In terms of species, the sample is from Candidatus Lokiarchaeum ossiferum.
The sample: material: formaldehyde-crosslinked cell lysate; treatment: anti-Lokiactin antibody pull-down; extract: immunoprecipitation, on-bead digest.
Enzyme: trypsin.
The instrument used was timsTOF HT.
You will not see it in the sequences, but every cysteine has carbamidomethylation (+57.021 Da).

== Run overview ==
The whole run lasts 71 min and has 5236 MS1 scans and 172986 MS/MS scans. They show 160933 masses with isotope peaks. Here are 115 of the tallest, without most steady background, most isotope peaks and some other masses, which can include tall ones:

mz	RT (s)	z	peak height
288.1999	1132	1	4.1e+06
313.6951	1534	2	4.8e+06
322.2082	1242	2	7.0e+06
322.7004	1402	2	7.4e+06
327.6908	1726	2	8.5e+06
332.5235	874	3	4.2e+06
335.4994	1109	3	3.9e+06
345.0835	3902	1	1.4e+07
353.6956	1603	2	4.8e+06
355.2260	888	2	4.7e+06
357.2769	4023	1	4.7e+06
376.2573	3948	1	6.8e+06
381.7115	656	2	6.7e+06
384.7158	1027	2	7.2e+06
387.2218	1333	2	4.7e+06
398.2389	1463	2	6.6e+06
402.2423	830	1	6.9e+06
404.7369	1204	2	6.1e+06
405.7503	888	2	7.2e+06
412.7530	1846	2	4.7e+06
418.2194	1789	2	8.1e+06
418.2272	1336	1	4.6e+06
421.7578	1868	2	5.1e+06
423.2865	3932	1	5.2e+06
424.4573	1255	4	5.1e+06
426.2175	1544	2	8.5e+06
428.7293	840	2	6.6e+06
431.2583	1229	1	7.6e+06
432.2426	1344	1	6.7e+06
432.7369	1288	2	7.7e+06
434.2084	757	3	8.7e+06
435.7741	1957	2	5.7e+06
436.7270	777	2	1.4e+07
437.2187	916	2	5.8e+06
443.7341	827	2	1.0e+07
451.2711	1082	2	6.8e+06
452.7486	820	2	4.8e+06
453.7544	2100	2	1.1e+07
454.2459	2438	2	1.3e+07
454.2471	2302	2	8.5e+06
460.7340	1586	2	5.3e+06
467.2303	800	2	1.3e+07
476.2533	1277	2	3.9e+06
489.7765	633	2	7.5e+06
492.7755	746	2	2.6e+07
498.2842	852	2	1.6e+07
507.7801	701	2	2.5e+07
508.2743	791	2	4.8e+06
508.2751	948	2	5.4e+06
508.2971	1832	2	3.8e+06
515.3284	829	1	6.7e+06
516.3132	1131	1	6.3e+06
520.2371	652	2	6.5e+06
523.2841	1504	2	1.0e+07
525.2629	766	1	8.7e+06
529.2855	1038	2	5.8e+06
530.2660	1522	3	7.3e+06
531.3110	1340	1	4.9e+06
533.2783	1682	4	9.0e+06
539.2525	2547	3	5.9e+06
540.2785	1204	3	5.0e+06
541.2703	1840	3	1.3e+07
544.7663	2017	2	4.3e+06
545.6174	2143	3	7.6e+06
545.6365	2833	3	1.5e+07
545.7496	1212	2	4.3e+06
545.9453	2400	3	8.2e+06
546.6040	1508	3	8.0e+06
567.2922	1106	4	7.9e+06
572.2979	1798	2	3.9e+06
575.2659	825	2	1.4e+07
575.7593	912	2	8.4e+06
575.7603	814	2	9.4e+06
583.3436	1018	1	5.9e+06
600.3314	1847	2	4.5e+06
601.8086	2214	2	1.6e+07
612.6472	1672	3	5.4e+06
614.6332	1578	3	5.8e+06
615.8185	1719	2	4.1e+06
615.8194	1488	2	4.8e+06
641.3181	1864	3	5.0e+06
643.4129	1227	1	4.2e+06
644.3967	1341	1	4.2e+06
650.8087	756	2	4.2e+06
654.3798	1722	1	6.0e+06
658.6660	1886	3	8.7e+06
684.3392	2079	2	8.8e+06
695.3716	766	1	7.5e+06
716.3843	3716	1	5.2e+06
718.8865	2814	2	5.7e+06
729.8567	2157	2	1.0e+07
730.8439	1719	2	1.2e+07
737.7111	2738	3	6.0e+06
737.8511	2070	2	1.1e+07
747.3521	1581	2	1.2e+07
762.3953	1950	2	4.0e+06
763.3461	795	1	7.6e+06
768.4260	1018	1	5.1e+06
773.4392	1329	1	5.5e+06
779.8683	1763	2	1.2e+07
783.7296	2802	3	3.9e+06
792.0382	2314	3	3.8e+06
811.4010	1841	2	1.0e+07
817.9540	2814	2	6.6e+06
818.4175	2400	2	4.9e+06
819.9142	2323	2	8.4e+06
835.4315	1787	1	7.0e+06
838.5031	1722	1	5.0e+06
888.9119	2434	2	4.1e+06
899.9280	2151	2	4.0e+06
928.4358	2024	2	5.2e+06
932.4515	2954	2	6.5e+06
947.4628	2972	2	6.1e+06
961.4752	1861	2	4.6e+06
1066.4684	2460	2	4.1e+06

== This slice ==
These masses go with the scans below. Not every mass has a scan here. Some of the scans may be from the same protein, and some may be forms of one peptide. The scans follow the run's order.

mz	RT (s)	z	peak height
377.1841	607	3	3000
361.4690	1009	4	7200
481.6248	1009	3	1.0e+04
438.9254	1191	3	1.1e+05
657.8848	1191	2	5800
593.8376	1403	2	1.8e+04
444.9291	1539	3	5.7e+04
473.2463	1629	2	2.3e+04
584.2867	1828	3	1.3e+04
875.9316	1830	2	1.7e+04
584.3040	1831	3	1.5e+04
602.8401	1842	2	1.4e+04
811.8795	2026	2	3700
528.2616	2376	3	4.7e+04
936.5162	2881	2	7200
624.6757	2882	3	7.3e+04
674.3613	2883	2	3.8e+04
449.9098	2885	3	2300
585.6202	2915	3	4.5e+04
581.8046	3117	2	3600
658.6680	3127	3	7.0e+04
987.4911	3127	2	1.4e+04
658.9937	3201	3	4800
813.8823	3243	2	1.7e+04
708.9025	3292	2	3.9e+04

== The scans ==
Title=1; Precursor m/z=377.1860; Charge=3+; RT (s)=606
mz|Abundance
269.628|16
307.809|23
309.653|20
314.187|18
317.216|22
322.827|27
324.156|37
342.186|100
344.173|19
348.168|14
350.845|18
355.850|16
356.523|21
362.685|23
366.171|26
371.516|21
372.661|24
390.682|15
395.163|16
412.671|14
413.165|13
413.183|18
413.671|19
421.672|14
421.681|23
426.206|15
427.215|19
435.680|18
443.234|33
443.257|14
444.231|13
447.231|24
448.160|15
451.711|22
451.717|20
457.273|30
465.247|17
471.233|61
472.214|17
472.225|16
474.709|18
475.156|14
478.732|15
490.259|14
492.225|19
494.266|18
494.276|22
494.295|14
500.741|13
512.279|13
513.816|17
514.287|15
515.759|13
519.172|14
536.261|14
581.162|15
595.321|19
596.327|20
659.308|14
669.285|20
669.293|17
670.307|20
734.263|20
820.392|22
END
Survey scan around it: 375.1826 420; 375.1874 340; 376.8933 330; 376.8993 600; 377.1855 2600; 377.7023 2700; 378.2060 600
Peak identities: 512.279 is y4; 659.308 is y5; 451.711 is y7(2+); 342.186 is b3; 471.233 is b4; 435.680 is b7(2+); 492.225 is b8(2+); 494.276 is y4-H2O; 595.321 is y5-CH4SO; 669.293 is b6-CH4SO; 443.234 is a4; 371.516 is parent-NH3(3+)
Ranked matches:
1) RANEM[Oxidation]DHLK (prob. 95%)
From: Uncharacterized protein (NEF87_004051, A0ABY6HWK5)

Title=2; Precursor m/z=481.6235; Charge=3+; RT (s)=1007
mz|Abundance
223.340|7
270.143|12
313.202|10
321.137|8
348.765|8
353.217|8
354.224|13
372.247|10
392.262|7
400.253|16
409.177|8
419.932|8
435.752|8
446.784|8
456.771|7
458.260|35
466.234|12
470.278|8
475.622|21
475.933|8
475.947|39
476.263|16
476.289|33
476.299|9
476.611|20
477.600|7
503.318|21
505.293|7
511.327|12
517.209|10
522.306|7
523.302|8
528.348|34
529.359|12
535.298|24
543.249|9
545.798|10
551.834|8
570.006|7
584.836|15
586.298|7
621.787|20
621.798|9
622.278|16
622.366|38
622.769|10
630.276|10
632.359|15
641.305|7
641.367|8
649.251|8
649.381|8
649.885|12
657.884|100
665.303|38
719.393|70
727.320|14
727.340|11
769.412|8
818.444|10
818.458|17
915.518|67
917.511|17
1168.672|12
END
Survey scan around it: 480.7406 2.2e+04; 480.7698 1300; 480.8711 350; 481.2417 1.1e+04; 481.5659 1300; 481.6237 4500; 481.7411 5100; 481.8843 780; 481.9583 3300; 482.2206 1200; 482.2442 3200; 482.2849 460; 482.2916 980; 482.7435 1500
Peak identities: 503.318 is y4; 632.359 is y5; 719.393 is y6; 818.458 is y7; 915.518 is y8; 458.260 is y8(2+); 522.306 is y9(2+); 622.366 is y11(2+); 657.884 is y12(2+); 400.253 is b4; 528.348 is b5; 313.202 is b6(2+); 535.298 is b10(2+); 1168.672 is b11; 584.836 is b11(2+); 649.381 is y12-NH3(2+); 270.143 is b3-NH3; 511.327 is b5-NH3; 354.224 is b7-NH3(2+); 475.622 is parent-H2O(3+); 475.947 is parent-NH3(3+)
Ranked matches:
1) KASLKPVSEEVKK (prob. 99%)
From: Uncharacterized protein (NEF87_004051, A0ABY6HWK5)

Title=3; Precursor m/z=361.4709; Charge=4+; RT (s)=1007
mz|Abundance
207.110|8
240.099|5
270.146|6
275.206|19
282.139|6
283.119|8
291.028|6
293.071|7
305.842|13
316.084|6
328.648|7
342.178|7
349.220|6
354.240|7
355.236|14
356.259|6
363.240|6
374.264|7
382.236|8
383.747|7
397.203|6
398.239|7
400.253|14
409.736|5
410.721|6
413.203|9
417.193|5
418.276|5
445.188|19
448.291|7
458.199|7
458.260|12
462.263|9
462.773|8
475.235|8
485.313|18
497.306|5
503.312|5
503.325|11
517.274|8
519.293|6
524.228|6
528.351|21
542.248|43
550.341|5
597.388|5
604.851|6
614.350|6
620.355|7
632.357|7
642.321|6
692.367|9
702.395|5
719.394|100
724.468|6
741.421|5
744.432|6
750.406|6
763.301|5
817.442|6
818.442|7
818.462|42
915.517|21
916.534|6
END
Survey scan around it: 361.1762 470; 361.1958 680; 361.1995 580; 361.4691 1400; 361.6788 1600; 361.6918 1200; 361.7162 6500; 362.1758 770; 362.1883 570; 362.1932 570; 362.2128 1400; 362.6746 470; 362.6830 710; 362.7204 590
The same neutral mass as scan 2, at another charge and at about the same time. Recurring here: scan 2's b4, b5, y4, y5, y6, y7, y8 and y8(2+).
Peak identities: 275.206 is y2; 503.325 is y4; 632.357 is y5; 719.394 is y6; 818.462 is y7; 409.736 is y7(2+); 915.517 is y8; 458.260 is y8(2+); 305.842 is y8(3+); 400.253 is b4; 528.351 is b5; 724.468 is b7; 485.313 is y4-H2O; 614.350 is y5-H2O; 270.146 is b3-NH3; 462.263 is b9-NH3(2+); 413.203 is int PVSE; 542.248 is int PVSEE
Ranked matches:
1) KASLKPVSEEVKK (prob. 99%)
From: Uncharacterized protein (NEF87_004051, A0ABY6HWK5)

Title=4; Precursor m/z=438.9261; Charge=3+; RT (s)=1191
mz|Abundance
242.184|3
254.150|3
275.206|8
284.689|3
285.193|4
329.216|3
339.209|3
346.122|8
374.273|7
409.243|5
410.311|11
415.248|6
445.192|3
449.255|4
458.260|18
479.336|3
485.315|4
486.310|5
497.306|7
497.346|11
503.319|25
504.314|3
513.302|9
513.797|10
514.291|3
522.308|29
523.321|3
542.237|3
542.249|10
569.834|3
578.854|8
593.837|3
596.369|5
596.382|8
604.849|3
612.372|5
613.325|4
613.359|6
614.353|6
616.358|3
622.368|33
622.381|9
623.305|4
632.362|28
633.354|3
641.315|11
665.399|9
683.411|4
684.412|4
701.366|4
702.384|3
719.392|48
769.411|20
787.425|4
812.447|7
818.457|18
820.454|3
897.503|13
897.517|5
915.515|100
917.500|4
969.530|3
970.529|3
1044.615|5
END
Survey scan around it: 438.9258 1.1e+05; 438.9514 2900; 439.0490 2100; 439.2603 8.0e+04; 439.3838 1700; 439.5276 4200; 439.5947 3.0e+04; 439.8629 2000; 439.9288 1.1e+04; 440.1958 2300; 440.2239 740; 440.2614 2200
Relative to scan 2, the neutral mass is about 128.09 Da lighter. The peaks in common include scan 2's y4, y5, y6, y7, y8, y8(2+), y9(2+) and y11(2+).
Peak identities: 275.206 is y2; 374.273 is y3; 503.319 is y4; 632.362 is y5; 719.392 is y6; 818.457 is y7; 915.515 is y8; 458.260 is y8(2+); 522.308 is y9(2+); 578.854 is y10(2+); 622.368 is y11(2+); 415.248 is y11(3+); 497.306 is b5; 596.382 is b6; 683.411 is b7; 812.447 is b8; 485.315 is y4-H2O; 614.353 is y5-H2O; 897.503 is y8-H2O; 449.255 is y8-H2O(2+); 513.302 is y9-H2O(2+); 513.797 is y9-NH3(2+); 569.834 is y10-H2O(2+); 613.359 is y11-H2O(2+); 254.150 is b3-H2O; 665.399 is b7-H2O; 242.184 is int LK; 329.216 is int SLK; 346.122 is int SEE; 445.192 is int VSEE; 542.249 is int PVSEE; 641.315 is int PVSEEV
Ranked matches:
1) ASLKPVSEEVKK (prob. 99%)
From: Uncharacterized protein (NEF87_004051, A0ABY6HWK5)

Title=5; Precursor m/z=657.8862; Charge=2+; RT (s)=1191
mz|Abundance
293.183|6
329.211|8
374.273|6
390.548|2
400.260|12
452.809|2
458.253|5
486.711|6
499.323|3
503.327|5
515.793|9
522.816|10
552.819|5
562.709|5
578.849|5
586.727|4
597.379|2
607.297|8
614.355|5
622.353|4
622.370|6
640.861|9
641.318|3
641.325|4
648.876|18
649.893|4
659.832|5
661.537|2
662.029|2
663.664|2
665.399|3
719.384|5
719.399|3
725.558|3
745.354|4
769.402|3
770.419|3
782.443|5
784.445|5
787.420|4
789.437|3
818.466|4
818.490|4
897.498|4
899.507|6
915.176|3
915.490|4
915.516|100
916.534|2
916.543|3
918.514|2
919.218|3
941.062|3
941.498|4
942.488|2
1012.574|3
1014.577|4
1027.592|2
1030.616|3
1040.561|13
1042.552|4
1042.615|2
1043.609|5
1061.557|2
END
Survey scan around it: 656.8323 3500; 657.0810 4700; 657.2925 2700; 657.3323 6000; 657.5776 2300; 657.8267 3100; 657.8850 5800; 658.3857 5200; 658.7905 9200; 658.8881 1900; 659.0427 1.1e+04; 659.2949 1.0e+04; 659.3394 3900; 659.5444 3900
Same neutral mass as scan 4, at another charge and at about the same time. Shared peaks include that scan's y3, y4, y6, y7, y8, y8(2+), y10(2+) and y11(2+).
Peak identities: 374.273 is y3; 503.327 is y4; 719.399 is y6; 818.466 is y7; 915.516 is y8; 458.253 is y8(2+); 1043.609 is y9; 578.849 is y10(2+); 622.370 is y11(2+); 400.260 is b4; 941.498 is b9; 1040.561 is b10; 614.355 is y5-H2O; 897.498 is y8-H2O; 665.399 is b7-H2O; 1012.574 is a10; 648.876 is parent-H2O(2+); 641.318 is int PVSEEV
Ranked matches:
1) ASLKPVSEEVKK (prob. 99%)
From: Uncharacterized protein (NEF87_004051, A0ABY6HWK5)

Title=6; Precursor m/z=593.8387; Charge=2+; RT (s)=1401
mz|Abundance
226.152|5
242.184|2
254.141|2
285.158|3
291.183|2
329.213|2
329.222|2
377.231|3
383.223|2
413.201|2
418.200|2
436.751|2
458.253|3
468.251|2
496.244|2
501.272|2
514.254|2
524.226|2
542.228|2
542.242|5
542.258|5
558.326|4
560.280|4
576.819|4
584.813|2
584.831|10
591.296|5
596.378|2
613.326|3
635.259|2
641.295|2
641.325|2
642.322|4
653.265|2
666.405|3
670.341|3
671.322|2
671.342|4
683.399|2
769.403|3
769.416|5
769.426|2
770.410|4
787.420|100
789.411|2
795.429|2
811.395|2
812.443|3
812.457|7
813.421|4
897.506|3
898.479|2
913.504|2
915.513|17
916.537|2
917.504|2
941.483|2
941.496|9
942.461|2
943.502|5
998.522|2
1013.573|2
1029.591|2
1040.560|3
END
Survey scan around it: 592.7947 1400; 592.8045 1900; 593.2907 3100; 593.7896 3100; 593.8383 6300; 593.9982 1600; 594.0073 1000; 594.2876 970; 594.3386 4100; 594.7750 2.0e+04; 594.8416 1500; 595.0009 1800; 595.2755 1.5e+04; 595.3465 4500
Compared with scan 4, the neutral mass is about 128.09 Da lighter. Shared peaks include scan 4's b6, b7 and b8. Moved by the same mass, divided by the ion's charge: that scan's y6 to 591.296 (y5 here), y8 to 787.420 (y7 here), y9(2+) to 458.253 (y8(2+) here), y11(2+) to 558.326 (y10(2+) here).
Peak identities: 591.296 is y5; 787.420 is y7; 915.513 is y8; 458.253 is y8(2+); 558.326 is y10(2+); 596.378 is b6; 683.399 is b7; 812.457 is b8; 941.496 is b9; 1040.560 is b10; 769.403 is y7-H2O; 897.506 is y8-H2O; 898.479 is y8-NH3; 383.223 is b4-NH3; 795.429 is b8-NH3; 913.504 is a9; 584.831 is parent-H2O(2+); 242.184 is int LK; 413.201 is int PVSE; 542.242 is int PVSEE
Ranked matches:
1) ASLKPVSEEVK (prob. 99%)
From: Uncharacterized protein (NEF87_004051, A0ABY6HWK5)

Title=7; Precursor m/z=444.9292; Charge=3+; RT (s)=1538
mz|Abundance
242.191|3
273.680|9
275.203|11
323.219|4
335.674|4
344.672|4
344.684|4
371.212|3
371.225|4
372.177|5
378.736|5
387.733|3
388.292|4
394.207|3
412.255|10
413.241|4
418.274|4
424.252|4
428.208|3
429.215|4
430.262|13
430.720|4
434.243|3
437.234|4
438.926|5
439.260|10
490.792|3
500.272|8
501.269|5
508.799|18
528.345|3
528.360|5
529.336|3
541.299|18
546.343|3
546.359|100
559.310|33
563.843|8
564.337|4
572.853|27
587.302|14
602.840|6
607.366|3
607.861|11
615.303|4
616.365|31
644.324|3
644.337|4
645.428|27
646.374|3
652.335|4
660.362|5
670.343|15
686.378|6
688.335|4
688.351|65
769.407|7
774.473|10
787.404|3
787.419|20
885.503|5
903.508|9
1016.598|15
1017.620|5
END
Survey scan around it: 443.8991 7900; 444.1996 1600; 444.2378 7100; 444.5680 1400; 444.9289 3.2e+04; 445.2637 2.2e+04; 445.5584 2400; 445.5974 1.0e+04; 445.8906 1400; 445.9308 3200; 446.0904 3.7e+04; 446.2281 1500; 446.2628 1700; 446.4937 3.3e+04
Peak identities: 275.203 is y2; 388.292 is y3; 546.359 is y5; 273.680 is y5(2+); 645.428 is y6; 323.219 is y6(2+); 774.473 is y7; 387.733 is y7(2+); 903.508 is y8; 1016.598 is y9; 508.799 is y9(2+); 572.853 is y10(2+); 616.365 is y11(2+); 430.262 is b4; 559.310 is b5; 688.351 is b6; 344.684 is b6(2+); 787.419 is b7; 394.207 is b7(2+); 528.345 is y5-H2O; 529.336 is y5-NH3; 378.736 is y7-H2O(2+); 885.503 is y8-H2O; 563.843 is y10-H2O(2+); 564.337 is y10-NH3(2+); 607.366 is y11-H2O(2+); 607.861 is y11-NH3(2+); 412.255 is b4-H2O; 413.241 is b4-NH3; 541.299 is b5-H2O; 670.343 is b6-H2O; 335.674 is b6-H2O(2+); 769.407 is b7-H2O; 438.926 is parent-H2O(3+); 439.260 is parent-NH3(3+); 371.225 is int KLE; 372.177 is int LEE; 500.272 is int KLEE
Ranked matches:
1) TSKLEEVTGLKK (prob. 99%)
From: Uncharacterized protein (NEF87_004051, A0ABY6HWK5)

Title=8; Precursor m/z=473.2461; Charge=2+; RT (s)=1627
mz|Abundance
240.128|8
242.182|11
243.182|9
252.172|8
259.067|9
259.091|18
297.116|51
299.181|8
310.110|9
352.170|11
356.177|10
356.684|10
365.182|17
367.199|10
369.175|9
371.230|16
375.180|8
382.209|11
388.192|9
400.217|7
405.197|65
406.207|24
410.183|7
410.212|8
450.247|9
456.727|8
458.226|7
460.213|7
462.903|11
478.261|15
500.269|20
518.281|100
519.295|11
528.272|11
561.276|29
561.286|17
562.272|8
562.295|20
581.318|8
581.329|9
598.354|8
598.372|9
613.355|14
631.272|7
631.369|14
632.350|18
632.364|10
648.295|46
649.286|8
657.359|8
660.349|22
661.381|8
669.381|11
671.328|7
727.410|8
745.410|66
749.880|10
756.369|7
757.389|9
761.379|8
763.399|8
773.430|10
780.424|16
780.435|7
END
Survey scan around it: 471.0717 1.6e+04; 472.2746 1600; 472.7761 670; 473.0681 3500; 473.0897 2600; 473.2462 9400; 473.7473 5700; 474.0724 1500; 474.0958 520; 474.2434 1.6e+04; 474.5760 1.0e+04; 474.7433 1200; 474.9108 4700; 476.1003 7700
Peak identities: 405.197 is y3; 518.281 is y4; 631.369 is y5; 745.410 is y6; 669.381 is b6; 259.091 is y2-H2O; 500.269 is y4-H2O; 613.355 is y5-H2O; 727.410 is y6-H2O; 400.217 is y7-NH3(2+); 297.116 is b3-H2O; 780.424 is b7-H2O; 371.230 is int LKE
Ranked matches:
1) EANLLKEE (prob. 99%)
From: Uncharacterized protein (NEF87_004051, A0ABY6HWK5)

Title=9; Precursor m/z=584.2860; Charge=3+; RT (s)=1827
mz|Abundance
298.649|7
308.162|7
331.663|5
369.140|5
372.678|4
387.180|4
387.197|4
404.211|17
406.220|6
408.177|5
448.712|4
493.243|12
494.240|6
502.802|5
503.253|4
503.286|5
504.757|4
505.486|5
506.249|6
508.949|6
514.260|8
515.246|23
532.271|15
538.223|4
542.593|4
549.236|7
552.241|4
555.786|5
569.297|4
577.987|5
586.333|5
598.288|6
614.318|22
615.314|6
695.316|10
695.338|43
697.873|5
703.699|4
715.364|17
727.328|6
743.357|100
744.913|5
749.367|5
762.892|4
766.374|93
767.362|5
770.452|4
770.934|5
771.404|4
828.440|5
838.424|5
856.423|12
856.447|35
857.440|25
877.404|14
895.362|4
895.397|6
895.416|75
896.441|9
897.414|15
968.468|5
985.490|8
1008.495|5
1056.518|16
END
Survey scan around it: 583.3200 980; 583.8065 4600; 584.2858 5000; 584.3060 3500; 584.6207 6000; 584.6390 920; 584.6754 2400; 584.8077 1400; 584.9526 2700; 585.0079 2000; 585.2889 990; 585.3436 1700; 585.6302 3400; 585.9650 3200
Peak identities: 404.211 is y3; 532.271 is y4; 695.338 is y5; 766.374 is y6; 895.416 is y7; 1008.495 is y8; 504.757 is y8(2+); 614.318 is b5; 743.357 is b6; 856.447 is b7; 985.490 is b8; 493.243 is b8(2+); 1056.518 is b9; 387.180 is y3-NH3; 514.260 is y4-H2O; 515.246 is y4-NH3; 877.404 is y7-H2O; 838.424 is b7-H2O; 968.468 is b8-NH3; 715.364 is a6
Ranked matches:
1) KIDEQELEAYQQEK (prob. 99%)
From: Uncharacterized protein (NEF87_004051, A0ABY6HWK5)

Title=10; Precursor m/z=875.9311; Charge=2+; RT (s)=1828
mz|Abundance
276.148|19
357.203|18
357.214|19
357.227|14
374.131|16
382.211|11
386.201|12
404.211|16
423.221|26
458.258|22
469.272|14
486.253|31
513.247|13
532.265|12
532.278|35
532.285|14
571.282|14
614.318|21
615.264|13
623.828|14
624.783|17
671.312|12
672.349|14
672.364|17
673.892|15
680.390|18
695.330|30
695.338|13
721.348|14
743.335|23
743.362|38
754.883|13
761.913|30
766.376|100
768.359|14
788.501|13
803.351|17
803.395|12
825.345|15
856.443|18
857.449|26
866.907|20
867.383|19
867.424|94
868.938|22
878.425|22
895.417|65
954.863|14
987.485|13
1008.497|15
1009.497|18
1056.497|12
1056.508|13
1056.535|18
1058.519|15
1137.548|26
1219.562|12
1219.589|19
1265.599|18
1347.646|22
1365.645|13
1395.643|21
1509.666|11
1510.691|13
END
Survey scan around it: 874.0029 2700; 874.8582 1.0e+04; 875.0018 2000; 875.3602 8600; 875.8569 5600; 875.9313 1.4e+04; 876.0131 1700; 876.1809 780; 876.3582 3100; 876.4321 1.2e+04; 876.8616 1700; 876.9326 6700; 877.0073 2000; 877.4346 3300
The same neutral mass as scan 9, in a different charge state and at about the same time. Shared peaks include scan 9's b7, b9, y3, y4, y5, y6, y7 and y8.
Peak identities: 404.211 is y3; 532.278 is y4; 695.338 is y5; 766.376 is y6; 895.417 is y7; 1008.497 is y8; 1137.548 is y9; 1265.599 is y10; 1509.666 is y12; 357.214 is b3; 486.253 is b4; 614.318 is b5; 743.362 is b6; 856.443 is b7; 1056.508 is b9; 1219.589 is b10; 1347.646 is b11; 386.201 is y3-H2O; 624.783 is y10-NH3(2+); 866.907 is parent-H2O(2+); 867.424 is parent-NH3(2+); 1009.497 is y8 isotope
Ranked matches:
1) KIDEQELEAYQQEK (prob. 99%)
From: Uncharacterized protein (NEF87_004051, A0ABY6HWK5)

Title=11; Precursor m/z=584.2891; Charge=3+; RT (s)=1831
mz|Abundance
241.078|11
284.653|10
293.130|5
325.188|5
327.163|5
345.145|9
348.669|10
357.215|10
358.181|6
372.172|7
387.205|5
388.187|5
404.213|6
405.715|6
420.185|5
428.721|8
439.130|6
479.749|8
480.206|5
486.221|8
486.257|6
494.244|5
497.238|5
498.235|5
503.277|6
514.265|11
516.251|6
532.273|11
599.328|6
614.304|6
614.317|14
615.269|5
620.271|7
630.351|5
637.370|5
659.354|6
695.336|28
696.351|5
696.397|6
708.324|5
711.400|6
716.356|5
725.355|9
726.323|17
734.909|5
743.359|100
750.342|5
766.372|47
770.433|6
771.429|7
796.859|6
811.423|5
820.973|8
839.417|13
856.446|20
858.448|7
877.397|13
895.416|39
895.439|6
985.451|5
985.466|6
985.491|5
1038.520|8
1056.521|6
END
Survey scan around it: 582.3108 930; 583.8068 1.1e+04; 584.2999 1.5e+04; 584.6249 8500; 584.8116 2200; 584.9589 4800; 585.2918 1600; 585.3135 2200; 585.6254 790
The same neutral mass as scan 10, in a different charge state and at about the same time. Shared peaks include that scan's b6, b7, b9, y3, y4, y5, y6 and y7.
Peak identities: 404.213 is y3; 532.273 is y4; 695.336 is y5; 766.372 is y6; 895.416 is y7; 357.215 is b3; 486.257 is b4; 614.317 is b5; 743.359 is b6; 856.446 is b7; 428.721 is b7(2+); 985.491 is b8; 1056.521 is b9; 514.265 is y4-H2O; 877.397 is y7-H2O; 725.355 is b6-H2O; 726.323 is b6-NH3; 839.417 is b7-NH3; 1038.520 is b9-H2O; 486.221 is int IDEQ
Ranked matches:
1) KIDEQELEAYQQEK (prob. 99%)
From: Uncharacterized protein (NEF87_004051, A0ABY6HWK5)

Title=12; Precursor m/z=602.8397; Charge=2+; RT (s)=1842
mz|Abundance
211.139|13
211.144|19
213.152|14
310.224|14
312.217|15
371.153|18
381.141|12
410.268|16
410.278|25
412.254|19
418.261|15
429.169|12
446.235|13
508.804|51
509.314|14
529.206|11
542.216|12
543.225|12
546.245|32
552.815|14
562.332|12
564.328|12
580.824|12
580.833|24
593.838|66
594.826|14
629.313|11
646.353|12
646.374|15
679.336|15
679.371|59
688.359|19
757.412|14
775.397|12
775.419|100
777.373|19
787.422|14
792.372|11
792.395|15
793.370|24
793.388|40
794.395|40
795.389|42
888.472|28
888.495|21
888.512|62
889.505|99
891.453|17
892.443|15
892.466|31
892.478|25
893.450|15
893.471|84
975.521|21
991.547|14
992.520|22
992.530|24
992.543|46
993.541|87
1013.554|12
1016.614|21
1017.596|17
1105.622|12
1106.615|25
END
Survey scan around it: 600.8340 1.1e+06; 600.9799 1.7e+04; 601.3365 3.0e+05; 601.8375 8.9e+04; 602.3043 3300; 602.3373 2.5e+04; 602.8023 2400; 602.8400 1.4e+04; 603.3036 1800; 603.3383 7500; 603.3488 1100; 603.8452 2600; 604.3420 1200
Against scan 7, this peptide measures about 128.10 Da lighter. The peaks in common include that scan's b6 and b7. Moved by the same mass, divided by the ion's charge: scan 7's y5 to 418.261 (y4 here), y7 to 646.374 (y6 here), y8 to 775.419 (y7 here), y9 to 888.495 (y8 here), y10(2+) to 508.804 (y9(2+) here).
Peak identities: 418.261 is y4; 646.374 is y6; 775.419 is y7; 888.495 is y8; 1016.614 is y9; 508.804 is y9(2+); 688.359 is b6; 787.422 is b7; 888.472 is b8; 757.412 is y7-H2O; 412.254 is b4-H2O; 593.838 is parent-H2O(2+)
Ranked matches:
1) TSKLEEVTGLK (prob. 99%)
From: Uncharacterized protein (NEF87_004051, A0ABY6HWK5)

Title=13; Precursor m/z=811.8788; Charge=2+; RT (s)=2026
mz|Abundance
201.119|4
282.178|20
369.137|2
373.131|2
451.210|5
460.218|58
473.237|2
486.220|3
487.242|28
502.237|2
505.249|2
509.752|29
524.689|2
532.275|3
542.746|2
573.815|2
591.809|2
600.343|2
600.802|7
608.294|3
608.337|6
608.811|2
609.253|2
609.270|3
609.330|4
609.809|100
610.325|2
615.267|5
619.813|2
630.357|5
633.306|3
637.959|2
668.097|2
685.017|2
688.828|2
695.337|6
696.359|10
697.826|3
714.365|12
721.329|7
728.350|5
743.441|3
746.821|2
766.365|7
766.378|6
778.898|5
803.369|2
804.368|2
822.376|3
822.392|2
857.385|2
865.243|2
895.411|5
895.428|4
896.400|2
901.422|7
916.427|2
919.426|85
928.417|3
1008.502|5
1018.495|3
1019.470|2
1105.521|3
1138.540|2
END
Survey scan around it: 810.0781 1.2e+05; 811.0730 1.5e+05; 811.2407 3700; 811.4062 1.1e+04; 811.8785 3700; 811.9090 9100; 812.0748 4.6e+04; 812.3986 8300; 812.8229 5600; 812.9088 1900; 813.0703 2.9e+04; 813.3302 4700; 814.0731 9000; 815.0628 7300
Relative to scan 9, the neutral mass is about 128.09 Da lighter. The peaks in common include scan 9's y4, y5, y6, y7 and y8. Moved by the same mass: scan 9's b5 to 486.220 (b4 here), b6 to 615.267 (b5 here), b7 to 728.350 (b6 here), b8 to 857.385 (b7 here), b9 to 928.417 (b8 here).
Peak identities: 532.275 is y4; 695.337 is y5; 766.378 is y6; 895.411 is y7; 1008.502 is y8; 633.306 is y10(2+); 697.826 is y11(2+); 486.220 is b4; 615.267 is b5; 728.350 is b6; 857.385 is b7; 928.417 is b8; 688.828 is y11-H2O(2+); 746.821 is y12-NH3(2+); 803.369 is parent-NH3(2+)
Ranked matches:
1) IDEQELEAYQQEK (prob. 90%)
From: Uncharacterized protein (NEF87_004051, A0ABY6HWK5)

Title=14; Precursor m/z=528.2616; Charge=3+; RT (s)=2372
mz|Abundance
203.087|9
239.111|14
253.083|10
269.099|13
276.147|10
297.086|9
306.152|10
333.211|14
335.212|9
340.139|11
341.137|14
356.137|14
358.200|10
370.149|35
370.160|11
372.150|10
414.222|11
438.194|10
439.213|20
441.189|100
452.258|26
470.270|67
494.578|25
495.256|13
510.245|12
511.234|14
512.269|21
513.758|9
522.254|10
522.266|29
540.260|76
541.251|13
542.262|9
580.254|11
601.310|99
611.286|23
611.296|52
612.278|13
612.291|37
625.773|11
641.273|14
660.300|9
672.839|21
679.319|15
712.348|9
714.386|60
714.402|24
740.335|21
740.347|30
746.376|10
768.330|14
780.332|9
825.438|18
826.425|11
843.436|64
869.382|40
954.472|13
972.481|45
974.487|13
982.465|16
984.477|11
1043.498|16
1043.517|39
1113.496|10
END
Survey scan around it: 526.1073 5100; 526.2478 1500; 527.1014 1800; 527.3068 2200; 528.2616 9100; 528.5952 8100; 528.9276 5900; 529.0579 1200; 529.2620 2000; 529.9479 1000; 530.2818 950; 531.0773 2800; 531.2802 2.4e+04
Peak identities: 333.211 is y3; 470.270 is y4; 601.310 is y5; 714.402 is y6; 843.436 is y7; 972.481 is y8; 1043.517 is y9; 522.266 is y9(2+); 672.839 is y12(2+); 494.578 is y13(3+); 239.111 is b2; 370.149 is b3; 441.189 is b4; 540.260 is b5; 611.296 is b6; 306.152 is b6(2+); 740.335 is b7; 869.382 is b8; 982.465 is b9; 1113.496 is b10; 452.258 is y4-H2O; 825.438 is y7-H2O; 826.425 is y7-NH3; 954.472 is y8-H2O; 513.758 is y9-NH3(2+); 660.300 is b12-H2O(2+); 712.348 is a7; 522.254 is parent-H2O(3+); 203.087 is int MA; 356.137 is int MHS; 439.213 is int HMAV; 511.234 is int ELMH
Ranked matches:
1) THMAVAEELMHSVK (prob. 99%)
From: Uncharacterized protein (NEF87_004051, A0ABY6HWK5)

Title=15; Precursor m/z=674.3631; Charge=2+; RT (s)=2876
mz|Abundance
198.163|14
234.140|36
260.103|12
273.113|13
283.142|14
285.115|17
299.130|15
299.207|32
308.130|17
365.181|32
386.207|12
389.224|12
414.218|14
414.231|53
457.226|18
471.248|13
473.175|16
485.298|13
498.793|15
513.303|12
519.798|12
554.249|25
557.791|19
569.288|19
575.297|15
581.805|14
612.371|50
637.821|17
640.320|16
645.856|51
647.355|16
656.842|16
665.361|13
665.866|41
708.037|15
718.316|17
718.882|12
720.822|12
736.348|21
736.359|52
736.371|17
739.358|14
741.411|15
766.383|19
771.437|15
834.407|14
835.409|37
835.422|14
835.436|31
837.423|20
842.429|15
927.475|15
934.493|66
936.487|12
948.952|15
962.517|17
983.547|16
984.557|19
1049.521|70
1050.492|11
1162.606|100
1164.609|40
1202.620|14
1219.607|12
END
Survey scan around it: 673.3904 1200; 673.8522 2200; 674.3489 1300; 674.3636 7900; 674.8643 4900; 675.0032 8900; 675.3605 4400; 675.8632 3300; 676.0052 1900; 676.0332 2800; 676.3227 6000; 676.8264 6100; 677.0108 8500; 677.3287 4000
Peak identities: 365.181 is y3; 736.359 is y6; 835.422 is y7; 934.493 is y8; 1049.521 is y9; 1162.606 is y10; 581.805 is y10(2+); 645.856 is y11(2+); 299.207 is b3; 414.231 is b4; 513.303 is b5; 612.371 is b6; 741.411 is b7; 983.547 is b9; 557.791 is b10(2+); 665.361 is parent-H2O(2+); 457.226 is int VVEE; 471.248 is int VEEL; 984.557 is b9 isotope
Ranked matches:
1) GKLDVVEELMSK (prob. 99%)
From: Uncharacterized protein (NEF87_004051, A0ABY6HWK5)

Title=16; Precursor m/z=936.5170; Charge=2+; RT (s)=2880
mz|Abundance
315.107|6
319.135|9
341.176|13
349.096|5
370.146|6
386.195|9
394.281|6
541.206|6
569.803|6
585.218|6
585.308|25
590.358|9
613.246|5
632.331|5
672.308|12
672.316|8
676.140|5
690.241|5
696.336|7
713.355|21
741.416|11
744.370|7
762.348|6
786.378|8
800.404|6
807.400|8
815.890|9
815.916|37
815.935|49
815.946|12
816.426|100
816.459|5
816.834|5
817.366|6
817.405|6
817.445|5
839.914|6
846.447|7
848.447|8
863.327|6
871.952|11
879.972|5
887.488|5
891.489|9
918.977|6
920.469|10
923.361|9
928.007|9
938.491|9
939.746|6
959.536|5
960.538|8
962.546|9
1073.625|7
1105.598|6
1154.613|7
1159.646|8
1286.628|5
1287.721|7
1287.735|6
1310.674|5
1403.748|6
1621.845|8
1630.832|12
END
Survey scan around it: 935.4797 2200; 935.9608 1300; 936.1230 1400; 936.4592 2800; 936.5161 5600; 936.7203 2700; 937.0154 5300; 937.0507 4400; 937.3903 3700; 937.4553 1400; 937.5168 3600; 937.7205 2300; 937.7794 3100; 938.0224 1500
Peak identities: 846.447 is y7; 959.536 is y8; 1159.646 is y10; 1287.721 is y11; 1630.832 is y14; 815.916 is y14(2+); 879.972 is y15(2+); 585.308 is b5; 713.355 is b6; 800.404 is b7; 1154.613 is b10; 807.400 is y14-NH3(2+); 696.336 is b6-NH3; 1621.845 is b14-NH3; 928.007 is parent-NH3(2+)
Ranked matches:
1) LKPMDQSLLQEELLSK (prob. 99%)
From: Uncharacterized protein (NEF87_004051, A0ABY6HWK5)

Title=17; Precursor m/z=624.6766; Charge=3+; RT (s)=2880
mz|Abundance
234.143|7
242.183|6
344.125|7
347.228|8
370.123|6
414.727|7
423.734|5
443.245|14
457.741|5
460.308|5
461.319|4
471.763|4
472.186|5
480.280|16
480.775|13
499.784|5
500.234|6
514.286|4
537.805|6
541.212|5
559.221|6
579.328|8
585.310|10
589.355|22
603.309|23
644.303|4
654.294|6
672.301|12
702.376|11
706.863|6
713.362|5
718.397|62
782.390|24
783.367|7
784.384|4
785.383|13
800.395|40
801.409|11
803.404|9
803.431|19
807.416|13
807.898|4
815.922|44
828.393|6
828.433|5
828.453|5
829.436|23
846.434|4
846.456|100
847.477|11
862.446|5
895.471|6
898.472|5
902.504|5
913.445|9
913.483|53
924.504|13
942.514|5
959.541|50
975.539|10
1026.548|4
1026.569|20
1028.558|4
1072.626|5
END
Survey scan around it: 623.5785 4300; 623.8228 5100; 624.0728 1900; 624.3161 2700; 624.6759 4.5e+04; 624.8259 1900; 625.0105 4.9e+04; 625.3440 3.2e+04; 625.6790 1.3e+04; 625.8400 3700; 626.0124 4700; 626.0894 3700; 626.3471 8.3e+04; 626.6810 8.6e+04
The same neutral mass as scan 16, at another charge and at about the same time. The peaks in common include that scan's b5, b6, b7, y7, y8 and y14(2+).
Peak identities: 234.143 is y2; 347.228 is y3; 460.308 is y4; 589.355 is y5; 718.397 is y6; 846.456 is y7; 423.734 is y7(2+); 959.541 is y8; 480.280 is y8(2+); 1072.626 is y9; 815.922 is y14(2+); 242.183 is b2; 585.310 is b5; 713.362 is b6; 800.395 is b7; 913.483 is b8; 1026.569 is b9; 706.863 is b12(2+); 828.453 is y7-H2O; 829.436 is y7-NH3; 414.727 is y7-H2O(2+); 942.514 is y8-NH3; 471.763 is y8-NH3(2+); 807.416 is y14-NH3(2+); 782.390 is b7-H2O; 783.367 is b7-NH3; 895.471 is b8-H2O; 344.125 is int PMD; 472.186 is int PMDQ; 500.234 is int LQEE; 559.221 is int PMDQS; 672.301 is int PMDQSL
Ranked matches:
1) LKPMDQSLLQEELLSK (prob. 99%)
From: Uncharacterized protein (NEF87_004051, A0ABY6HWK5)

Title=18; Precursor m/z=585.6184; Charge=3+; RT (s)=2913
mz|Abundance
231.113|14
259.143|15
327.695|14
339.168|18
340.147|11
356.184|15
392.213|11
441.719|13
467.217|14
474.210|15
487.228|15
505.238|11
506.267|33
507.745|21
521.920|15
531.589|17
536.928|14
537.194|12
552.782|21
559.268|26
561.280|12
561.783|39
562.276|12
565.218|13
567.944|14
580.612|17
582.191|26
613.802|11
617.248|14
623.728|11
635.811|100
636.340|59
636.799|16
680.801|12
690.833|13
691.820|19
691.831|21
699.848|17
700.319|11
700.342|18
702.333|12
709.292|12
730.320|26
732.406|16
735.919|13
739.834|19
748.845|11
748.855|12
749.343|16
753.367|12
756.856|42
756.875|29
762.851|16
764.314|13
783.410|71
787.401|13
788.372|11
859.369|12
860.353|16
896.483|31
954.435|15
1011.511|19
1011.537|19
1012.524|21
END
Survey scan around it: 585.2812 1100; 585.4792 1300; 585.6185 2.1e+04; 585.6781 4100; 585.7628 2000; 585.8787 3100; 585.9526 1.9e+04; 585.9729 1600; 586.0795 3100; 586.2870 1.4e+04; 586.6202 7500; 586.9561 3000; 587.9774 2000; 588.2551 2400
Peak identities: 636.340 is y5; 783.410 is y6; 392.213 is y6(2+); 896.483 is y7; 1011.511 is y8; 506.267 is y8(2+); 635.811 is y10(2+); 699.848 is y11(2+); 756.856 is y12(2+); 859.369 is b7; 259.143 is y4-H2O(2+); 561.280 is y9-H2O(2+); 561.783 is y9-NH3(2+); 690.833 is y11-H2O(2+); 339.168 is b3-H2O; 340.147 is b3-NH3; 467.217 is b4-H2O; 954.435 is b8-H2O
Ranked matches:
1) ELNQMQDLFTEMKK (prob. 99%)
From: Uncharacterized protein (NEF87_004051, A0ABY6HWK5)

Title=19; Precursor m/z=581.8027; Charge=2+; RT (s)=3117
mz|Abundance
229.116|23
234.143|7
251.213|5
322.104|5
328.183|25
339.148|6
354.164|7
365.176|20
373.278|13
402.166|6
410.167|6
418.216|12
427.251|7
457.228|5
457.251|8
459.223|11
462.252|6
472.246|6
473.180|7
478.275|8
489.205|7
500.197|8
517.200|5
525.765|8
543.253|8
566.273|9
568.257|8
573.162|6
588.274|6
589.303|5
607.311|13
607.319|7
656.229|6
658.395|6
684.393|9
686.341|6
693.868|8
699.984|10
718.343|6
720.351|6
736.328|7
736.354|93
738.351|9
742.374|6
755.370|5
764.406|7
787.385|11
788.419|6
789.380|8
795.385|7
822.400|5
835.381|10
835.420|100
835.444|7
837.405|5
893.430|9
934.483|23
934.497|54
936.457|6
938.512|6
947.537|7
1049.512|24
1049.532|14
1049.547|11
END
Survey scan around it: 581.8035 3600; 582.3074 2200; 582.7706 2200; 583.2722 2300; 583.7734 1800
Compared with scan 15, the neutral mass is about 185.12 Da lighter. The peaks in common include that scan's y6, y7, y8 and y9. Shifted by that mass: that scan's b4 to 229.116 (b2 here), b5 to 328.183 (b3 here), b6 to 427.251 (b4 here).
Peak identities: 234.143 is y2; 478.275 is y4; 607.311 is y5; 736.354 is y6; 835.420 is y7; 418.216 is y7(2+); 934.497 is y8; 1049.512 is y9; 229.116 is b2; 328.183 is b3; 427.251 is b4; 589.303 is y5-H2O; 718.343 is y6-H2O; 457.228 is int VVEE
Ranked matches:
1) LDVVEELMSK (prob. 99%)
From: Uncharacterized protein (NEF87_004051, A0ABY6HWK5)

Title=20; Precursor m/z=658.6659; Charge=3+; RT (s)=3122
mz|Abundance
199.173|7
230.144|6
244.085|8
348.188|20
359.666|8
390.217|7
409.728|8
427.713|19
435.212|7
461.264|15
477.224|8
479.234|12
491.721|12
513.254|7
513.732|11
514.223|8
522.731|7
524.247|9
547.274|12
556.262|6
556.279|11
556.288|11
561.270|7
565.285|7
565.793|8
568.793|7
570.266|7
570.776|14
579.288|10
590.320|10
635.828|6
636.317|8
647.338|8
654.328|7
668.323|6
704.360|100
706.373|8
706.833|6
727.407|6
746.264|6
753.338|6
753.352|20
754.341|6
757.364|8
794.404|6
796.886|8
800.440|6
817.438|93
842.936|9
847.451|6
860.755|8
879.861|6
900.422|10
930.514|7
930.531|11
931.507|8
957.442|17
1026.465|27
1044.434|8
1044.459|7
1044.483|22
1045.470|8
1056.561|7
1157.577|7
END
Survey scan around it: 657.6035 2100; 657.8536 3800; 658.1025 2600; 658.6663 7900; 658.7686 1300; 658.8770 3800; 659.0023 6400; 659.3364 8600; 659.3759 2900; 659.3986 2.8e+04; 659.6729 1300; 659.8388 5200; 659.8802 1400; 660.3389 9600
Peak identities: 348.188 is y4; 461.264 is y5; 590.320 is y6; 704.360 is y7; 817.438 is y8; 930.531 is y9; 753.352 is b7; 900.422 is b8; 957.442 is b9; 479.234 is b9(2+); 1044.483 is b10; 522.731 is b10(2+); 1157.577 is b11; 579.288 is b11(2+); 635.828 is b12(2+); 757.364 is b14(2+); 1056.561 is y11-H2O; 1026.465 is b10-H2O; 513.732 is b10-H2O(2+); 514.223 is b10-NH3(2+); 570.776 is b11-NH3(2+)
Ranked matches:
1) ATEHLNSFGSILNEIGSGK (prob. 99%)
From: Uncharacterized protein (NEF87_004051, A0ABY6HWK5)

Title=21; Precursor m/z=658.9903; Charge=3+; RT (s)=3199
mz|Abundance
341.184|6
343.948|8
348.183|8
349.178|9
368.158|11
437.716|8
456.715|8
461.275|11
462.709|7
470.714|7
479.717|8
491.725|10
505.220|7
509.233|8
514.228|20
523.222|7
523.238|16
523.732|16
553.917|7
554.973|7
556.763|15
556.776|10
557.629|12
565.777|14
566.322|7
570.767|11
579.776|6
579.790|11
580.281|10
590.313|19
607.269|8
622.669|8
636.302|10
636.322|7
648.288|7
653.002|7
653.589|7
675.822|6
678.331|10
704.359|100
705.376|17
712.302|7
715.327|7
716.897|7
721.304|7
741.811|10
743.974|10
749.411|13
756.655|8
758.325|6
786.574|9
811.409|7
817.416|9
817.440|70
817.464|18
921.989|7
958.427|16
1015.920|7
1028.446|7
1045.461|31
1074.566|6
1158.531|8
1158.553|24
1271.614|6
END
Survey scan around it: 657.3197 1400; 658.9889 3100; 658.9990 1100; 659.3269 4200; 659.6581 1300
Against scan 20, the neutral mass is about 0.97 Da heavier. Recurring here: that scan's y4, y5, y6, y7 and y8. Moved by the same mass, divided by the ion's charge: that scan's b9 to 958.427, b9(2+) to 479.717, b10 to 1045.461, b11 to 1158.553, b11(2+) to 579.776.
Peak identities: 348.183 is y4; 461.275 is y5; 590.313 is y6; 704.359 is y7; 817.440 is y8; 1074.566 is y11; 958.427 is b9; 479.717 is b9(2+); 1045.461 is b10; 523.238 is b10(2+); 1158.553 is b11; 579.776 is b11(2+); 1271.614 is b12; 636.322 is b12(2+); 470.714 is b9-H2O(2+); 1028.446 is b10-NH3; 514.228 is b10-H2O(2+); 570.767 is b11-H2O(2+); 653.002 is parent-H2O(3+); 368.158 is int TEH
Ranked matches:
1) ATEHLN[Deamidated]SFGSILNEIGSGK (prob. 80%)
From: Uncharacterized protein (NEF87_004051, A0ABY6HWK5), if the peptide is right

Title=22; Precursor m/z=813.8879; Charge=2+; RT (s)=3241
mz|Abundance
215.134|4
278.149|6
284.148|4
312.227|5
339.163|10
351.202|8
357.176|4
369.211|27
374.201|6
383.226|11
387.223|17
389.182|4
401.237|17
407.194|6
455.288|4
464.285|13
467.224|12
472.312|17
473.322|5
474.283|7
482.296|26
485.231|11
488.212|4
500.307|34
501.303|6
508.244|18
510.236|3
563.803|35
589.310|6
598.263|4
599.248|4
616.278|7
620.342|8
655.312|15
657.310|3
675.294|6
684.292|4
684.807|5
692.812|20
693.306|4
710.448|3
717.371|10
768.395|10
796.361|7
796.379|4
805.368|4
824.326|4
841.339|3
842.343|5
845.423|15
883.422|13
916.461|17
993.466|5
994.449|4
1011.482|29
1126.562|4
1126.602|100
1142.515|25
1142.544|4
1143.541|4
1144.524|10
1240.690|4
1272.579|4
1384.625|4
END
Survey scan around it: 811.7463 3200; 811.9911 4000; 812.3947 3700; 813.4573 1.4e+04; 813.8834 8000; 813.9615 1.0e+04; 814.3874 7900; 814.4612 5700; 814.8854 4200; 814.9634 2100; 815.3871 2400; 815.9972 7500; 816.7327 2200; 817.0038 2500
Relative to scan 18, the neutral mass is about 128.07 Da lighter. Shifted by that mass, divided by the ion's charge: that scan's y7 to 768.395 (y6 here), y8 to 883.422 (y7 here), y12(2+) to 692.812 (y11(2+) here).
Peak identities: 278.149 is y2; 407.194 is y3; 508.244 is y4; 655.312 is y5; 768.395 is y6; 883.422 is y7; 1011.482 is y8; 1142.515 is y9; 1384.625 is y11; 692.812 is y11(2+); 357.176 is b3; 485.231 is b4; 616.278 is b5; 389.182 is y3-H2O; 993.466 is y8-H2O; 994.449 is y8-NH3; 684.292 is y11-NH3(2+); 339.163 is b3-H2O; 467.224 is b4-H2O; 598.263 is b5-H2O; 599.248 is b5-NH3; 841.339 is b7-H2O; 842.343 is b7-NH3; 805.368 is parent-NH3(2+)
Ranked matches:
1) ELNQMQDLFTEMK (prob. 90%)
From: Uncharacterized protein (NEF87_004051, A0ABY6HWK5)

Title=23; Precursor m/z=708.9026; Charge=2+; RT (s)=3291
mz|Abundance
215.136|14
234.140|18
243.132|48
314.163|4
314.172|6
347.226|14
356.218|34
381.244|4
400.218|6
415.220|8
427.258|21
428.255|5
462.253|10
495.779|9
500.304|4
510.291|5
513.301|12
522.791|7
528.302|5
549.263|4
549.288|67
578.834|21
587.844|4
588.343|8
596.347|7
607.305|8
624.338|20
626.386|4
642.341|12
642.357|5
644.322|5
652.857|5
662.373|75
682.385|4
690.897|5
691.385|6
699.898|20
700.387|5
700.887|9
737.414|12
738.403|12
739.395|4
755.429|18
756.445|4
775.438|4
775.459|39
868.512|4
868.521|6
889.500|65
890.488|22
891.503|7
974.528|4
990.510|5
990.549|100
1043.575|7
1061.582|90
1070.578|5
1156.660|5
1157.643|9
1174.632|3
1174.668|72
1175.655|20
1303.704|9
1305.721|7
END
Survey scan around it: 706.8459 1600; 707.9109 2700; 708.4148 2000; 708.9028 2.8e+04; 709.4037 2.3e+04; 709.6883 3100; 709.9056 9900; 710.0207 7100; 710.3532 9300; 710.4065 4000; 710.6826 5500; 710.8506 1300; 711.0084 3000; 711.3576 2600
Peak identities: 347.226 is y3; 462.253 is y4; 549.288 is y5; 662.373 is y6; 775.459 is y7; 889.500 is y8; 990.549 is y9; 495.779 is y9(2+); 1061.582 is y10; 1174.668 is y11; 587.844 is y11(2+); 1303.704 is y12; 243.132 is b2; 356.218 is b3; 427.258 is b4; 528.302 is b5; 642.341 is b6; 755.429 is b7; 868.512 is b8; 1070.578 is b10; 1043.575 is y10-H2O; 522.791 is y10-NH3(2+); 1156.660 is y11-H2O; 1157.643 is y11-NH3; 578.834 is y11-H2O(2+); 510.291 is b5-H2O; 624.338 is b6-H2O; 737.414 is b7-H2O; 738.403 is b7-NH3; 215.136 is a2; 500.304 is a5; 699.898 is parent-H2O(2+); 700.387 is parent-NH3(2+); 314.172 is int ELA; 400.218 is int LATN; 415.220 is int ELAT
Ranked matches:
1) IELATNLISDISK (prob. 99%)
From: Uncharacterized protein (NEF87_004051, A0ABY6HWK5)

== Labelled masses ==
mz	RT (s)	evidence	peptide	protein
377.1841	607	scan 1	RANEM[Oxidation]DHLK	Uncharacterized protein (A0ABY6HWK5)
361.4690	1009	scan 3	KASLKPVSEEVKK	Uncharacterized protein (A0ABY6HWK5)
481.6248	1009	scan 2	KASLKPVSEEVKK	Uncharacterized protein (A0ABY6HWK5)
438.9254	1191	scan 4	ASLKPVSEEVKK	Uncharacterized protein (A0ABY6HWK5)
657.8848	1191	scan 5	ASLKPVSEEVKK	Uncharacterized protein (A0ABY6HWK5)
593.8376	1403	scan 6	ASLKPVSEEVK	Uncharacterized protein (A0ABY6HWK5)
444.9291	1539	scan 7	TSKLEEVTGLKK	Uncharacterized protein (A0ABY6HWK5)
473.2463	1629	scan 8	EANLLKEE	Uncharacterized protein (A0ABY6HWK5)
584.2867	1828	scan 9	KIDEQELEAYQQEK	Uncharacterized protein (A0ABY6HWK5)
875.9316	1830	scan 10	KIDEQELEAYQQEK	Uncharacterized protein (A0ABY6HWK5)
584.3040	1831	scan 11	KIDEQELEAYQQEK	Uncharacterized protein (A0ABY6HWK5)
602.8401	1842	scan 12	TSKLEEVTGLK	Uncharacterized protein (A0ABY6HWK5)
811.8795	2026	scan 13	IDEQELEAYQQEK	Uncharacterized protein (A0ABY6HWK5)
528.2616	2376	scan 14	THMAVAEELMHSVK	Uncharacterized protein (A0ABY6HWK5)
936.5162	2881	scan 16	LKPMDQSLLQEELLSK	Uncharacterized protein (A0ABY6HWK5)
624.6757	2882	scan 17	LKPMDQSLLQEELLSK	Uncharacterized protein (A0ABY6HWK5)
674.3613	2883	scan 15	GKLDVVEELMSK	Uncharacterized protein (A0ABY6HWK5)
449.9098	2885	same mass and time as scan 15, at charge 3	GKLDVVEELMSK	Uncharacterized protein (A0ABY6HWK5)
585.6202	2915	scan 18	ELNQMQDLFTEMKK	Uncharacterized protein (A0ABY6HWK5)
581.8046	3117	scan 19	LDVVEELMSK	Uncharacterized protein (A0ABY6HWK5)
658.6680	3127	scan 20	ATEHLNSFGSILNEIGSGK	Uncharacterized protein (A0ABY6HWK5)
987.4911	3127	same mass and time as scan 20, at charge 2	ATEHLNSFGSILNEIGSGK	Uncharacterized protein (A0ABY6HWK5)
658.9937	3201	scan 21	ATEHLN[Deamidated]SFGSILNEIGSGK (uncertain)	Uncharacterized protein (A0ABY6HWK5), if the peptide is right
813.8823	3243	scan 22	ELNQMQDLFTEMK	Uncharacterized protein (A0ABY6HWK5)
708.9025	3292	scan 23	IELATNLISDISK	Uncharacterized protein (A0ABY6HWK5)

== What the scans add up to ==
- Scans 1, 2, 3, 4, 5, 6, 7, 8, 9, 10, 11, 12, 13, 14, 15, 16, 17, 18, 19, 20, 22 and 23: 17 peptides of Uncharacterized protein (NEF87_004051, A0ABY6HWK5). These scans cover residues 185-203, 208-221, 235-247, 251-266, 282-319, 377-399, 431-442 and 481-488 of its 488 residues. Scan 21 may belong here too.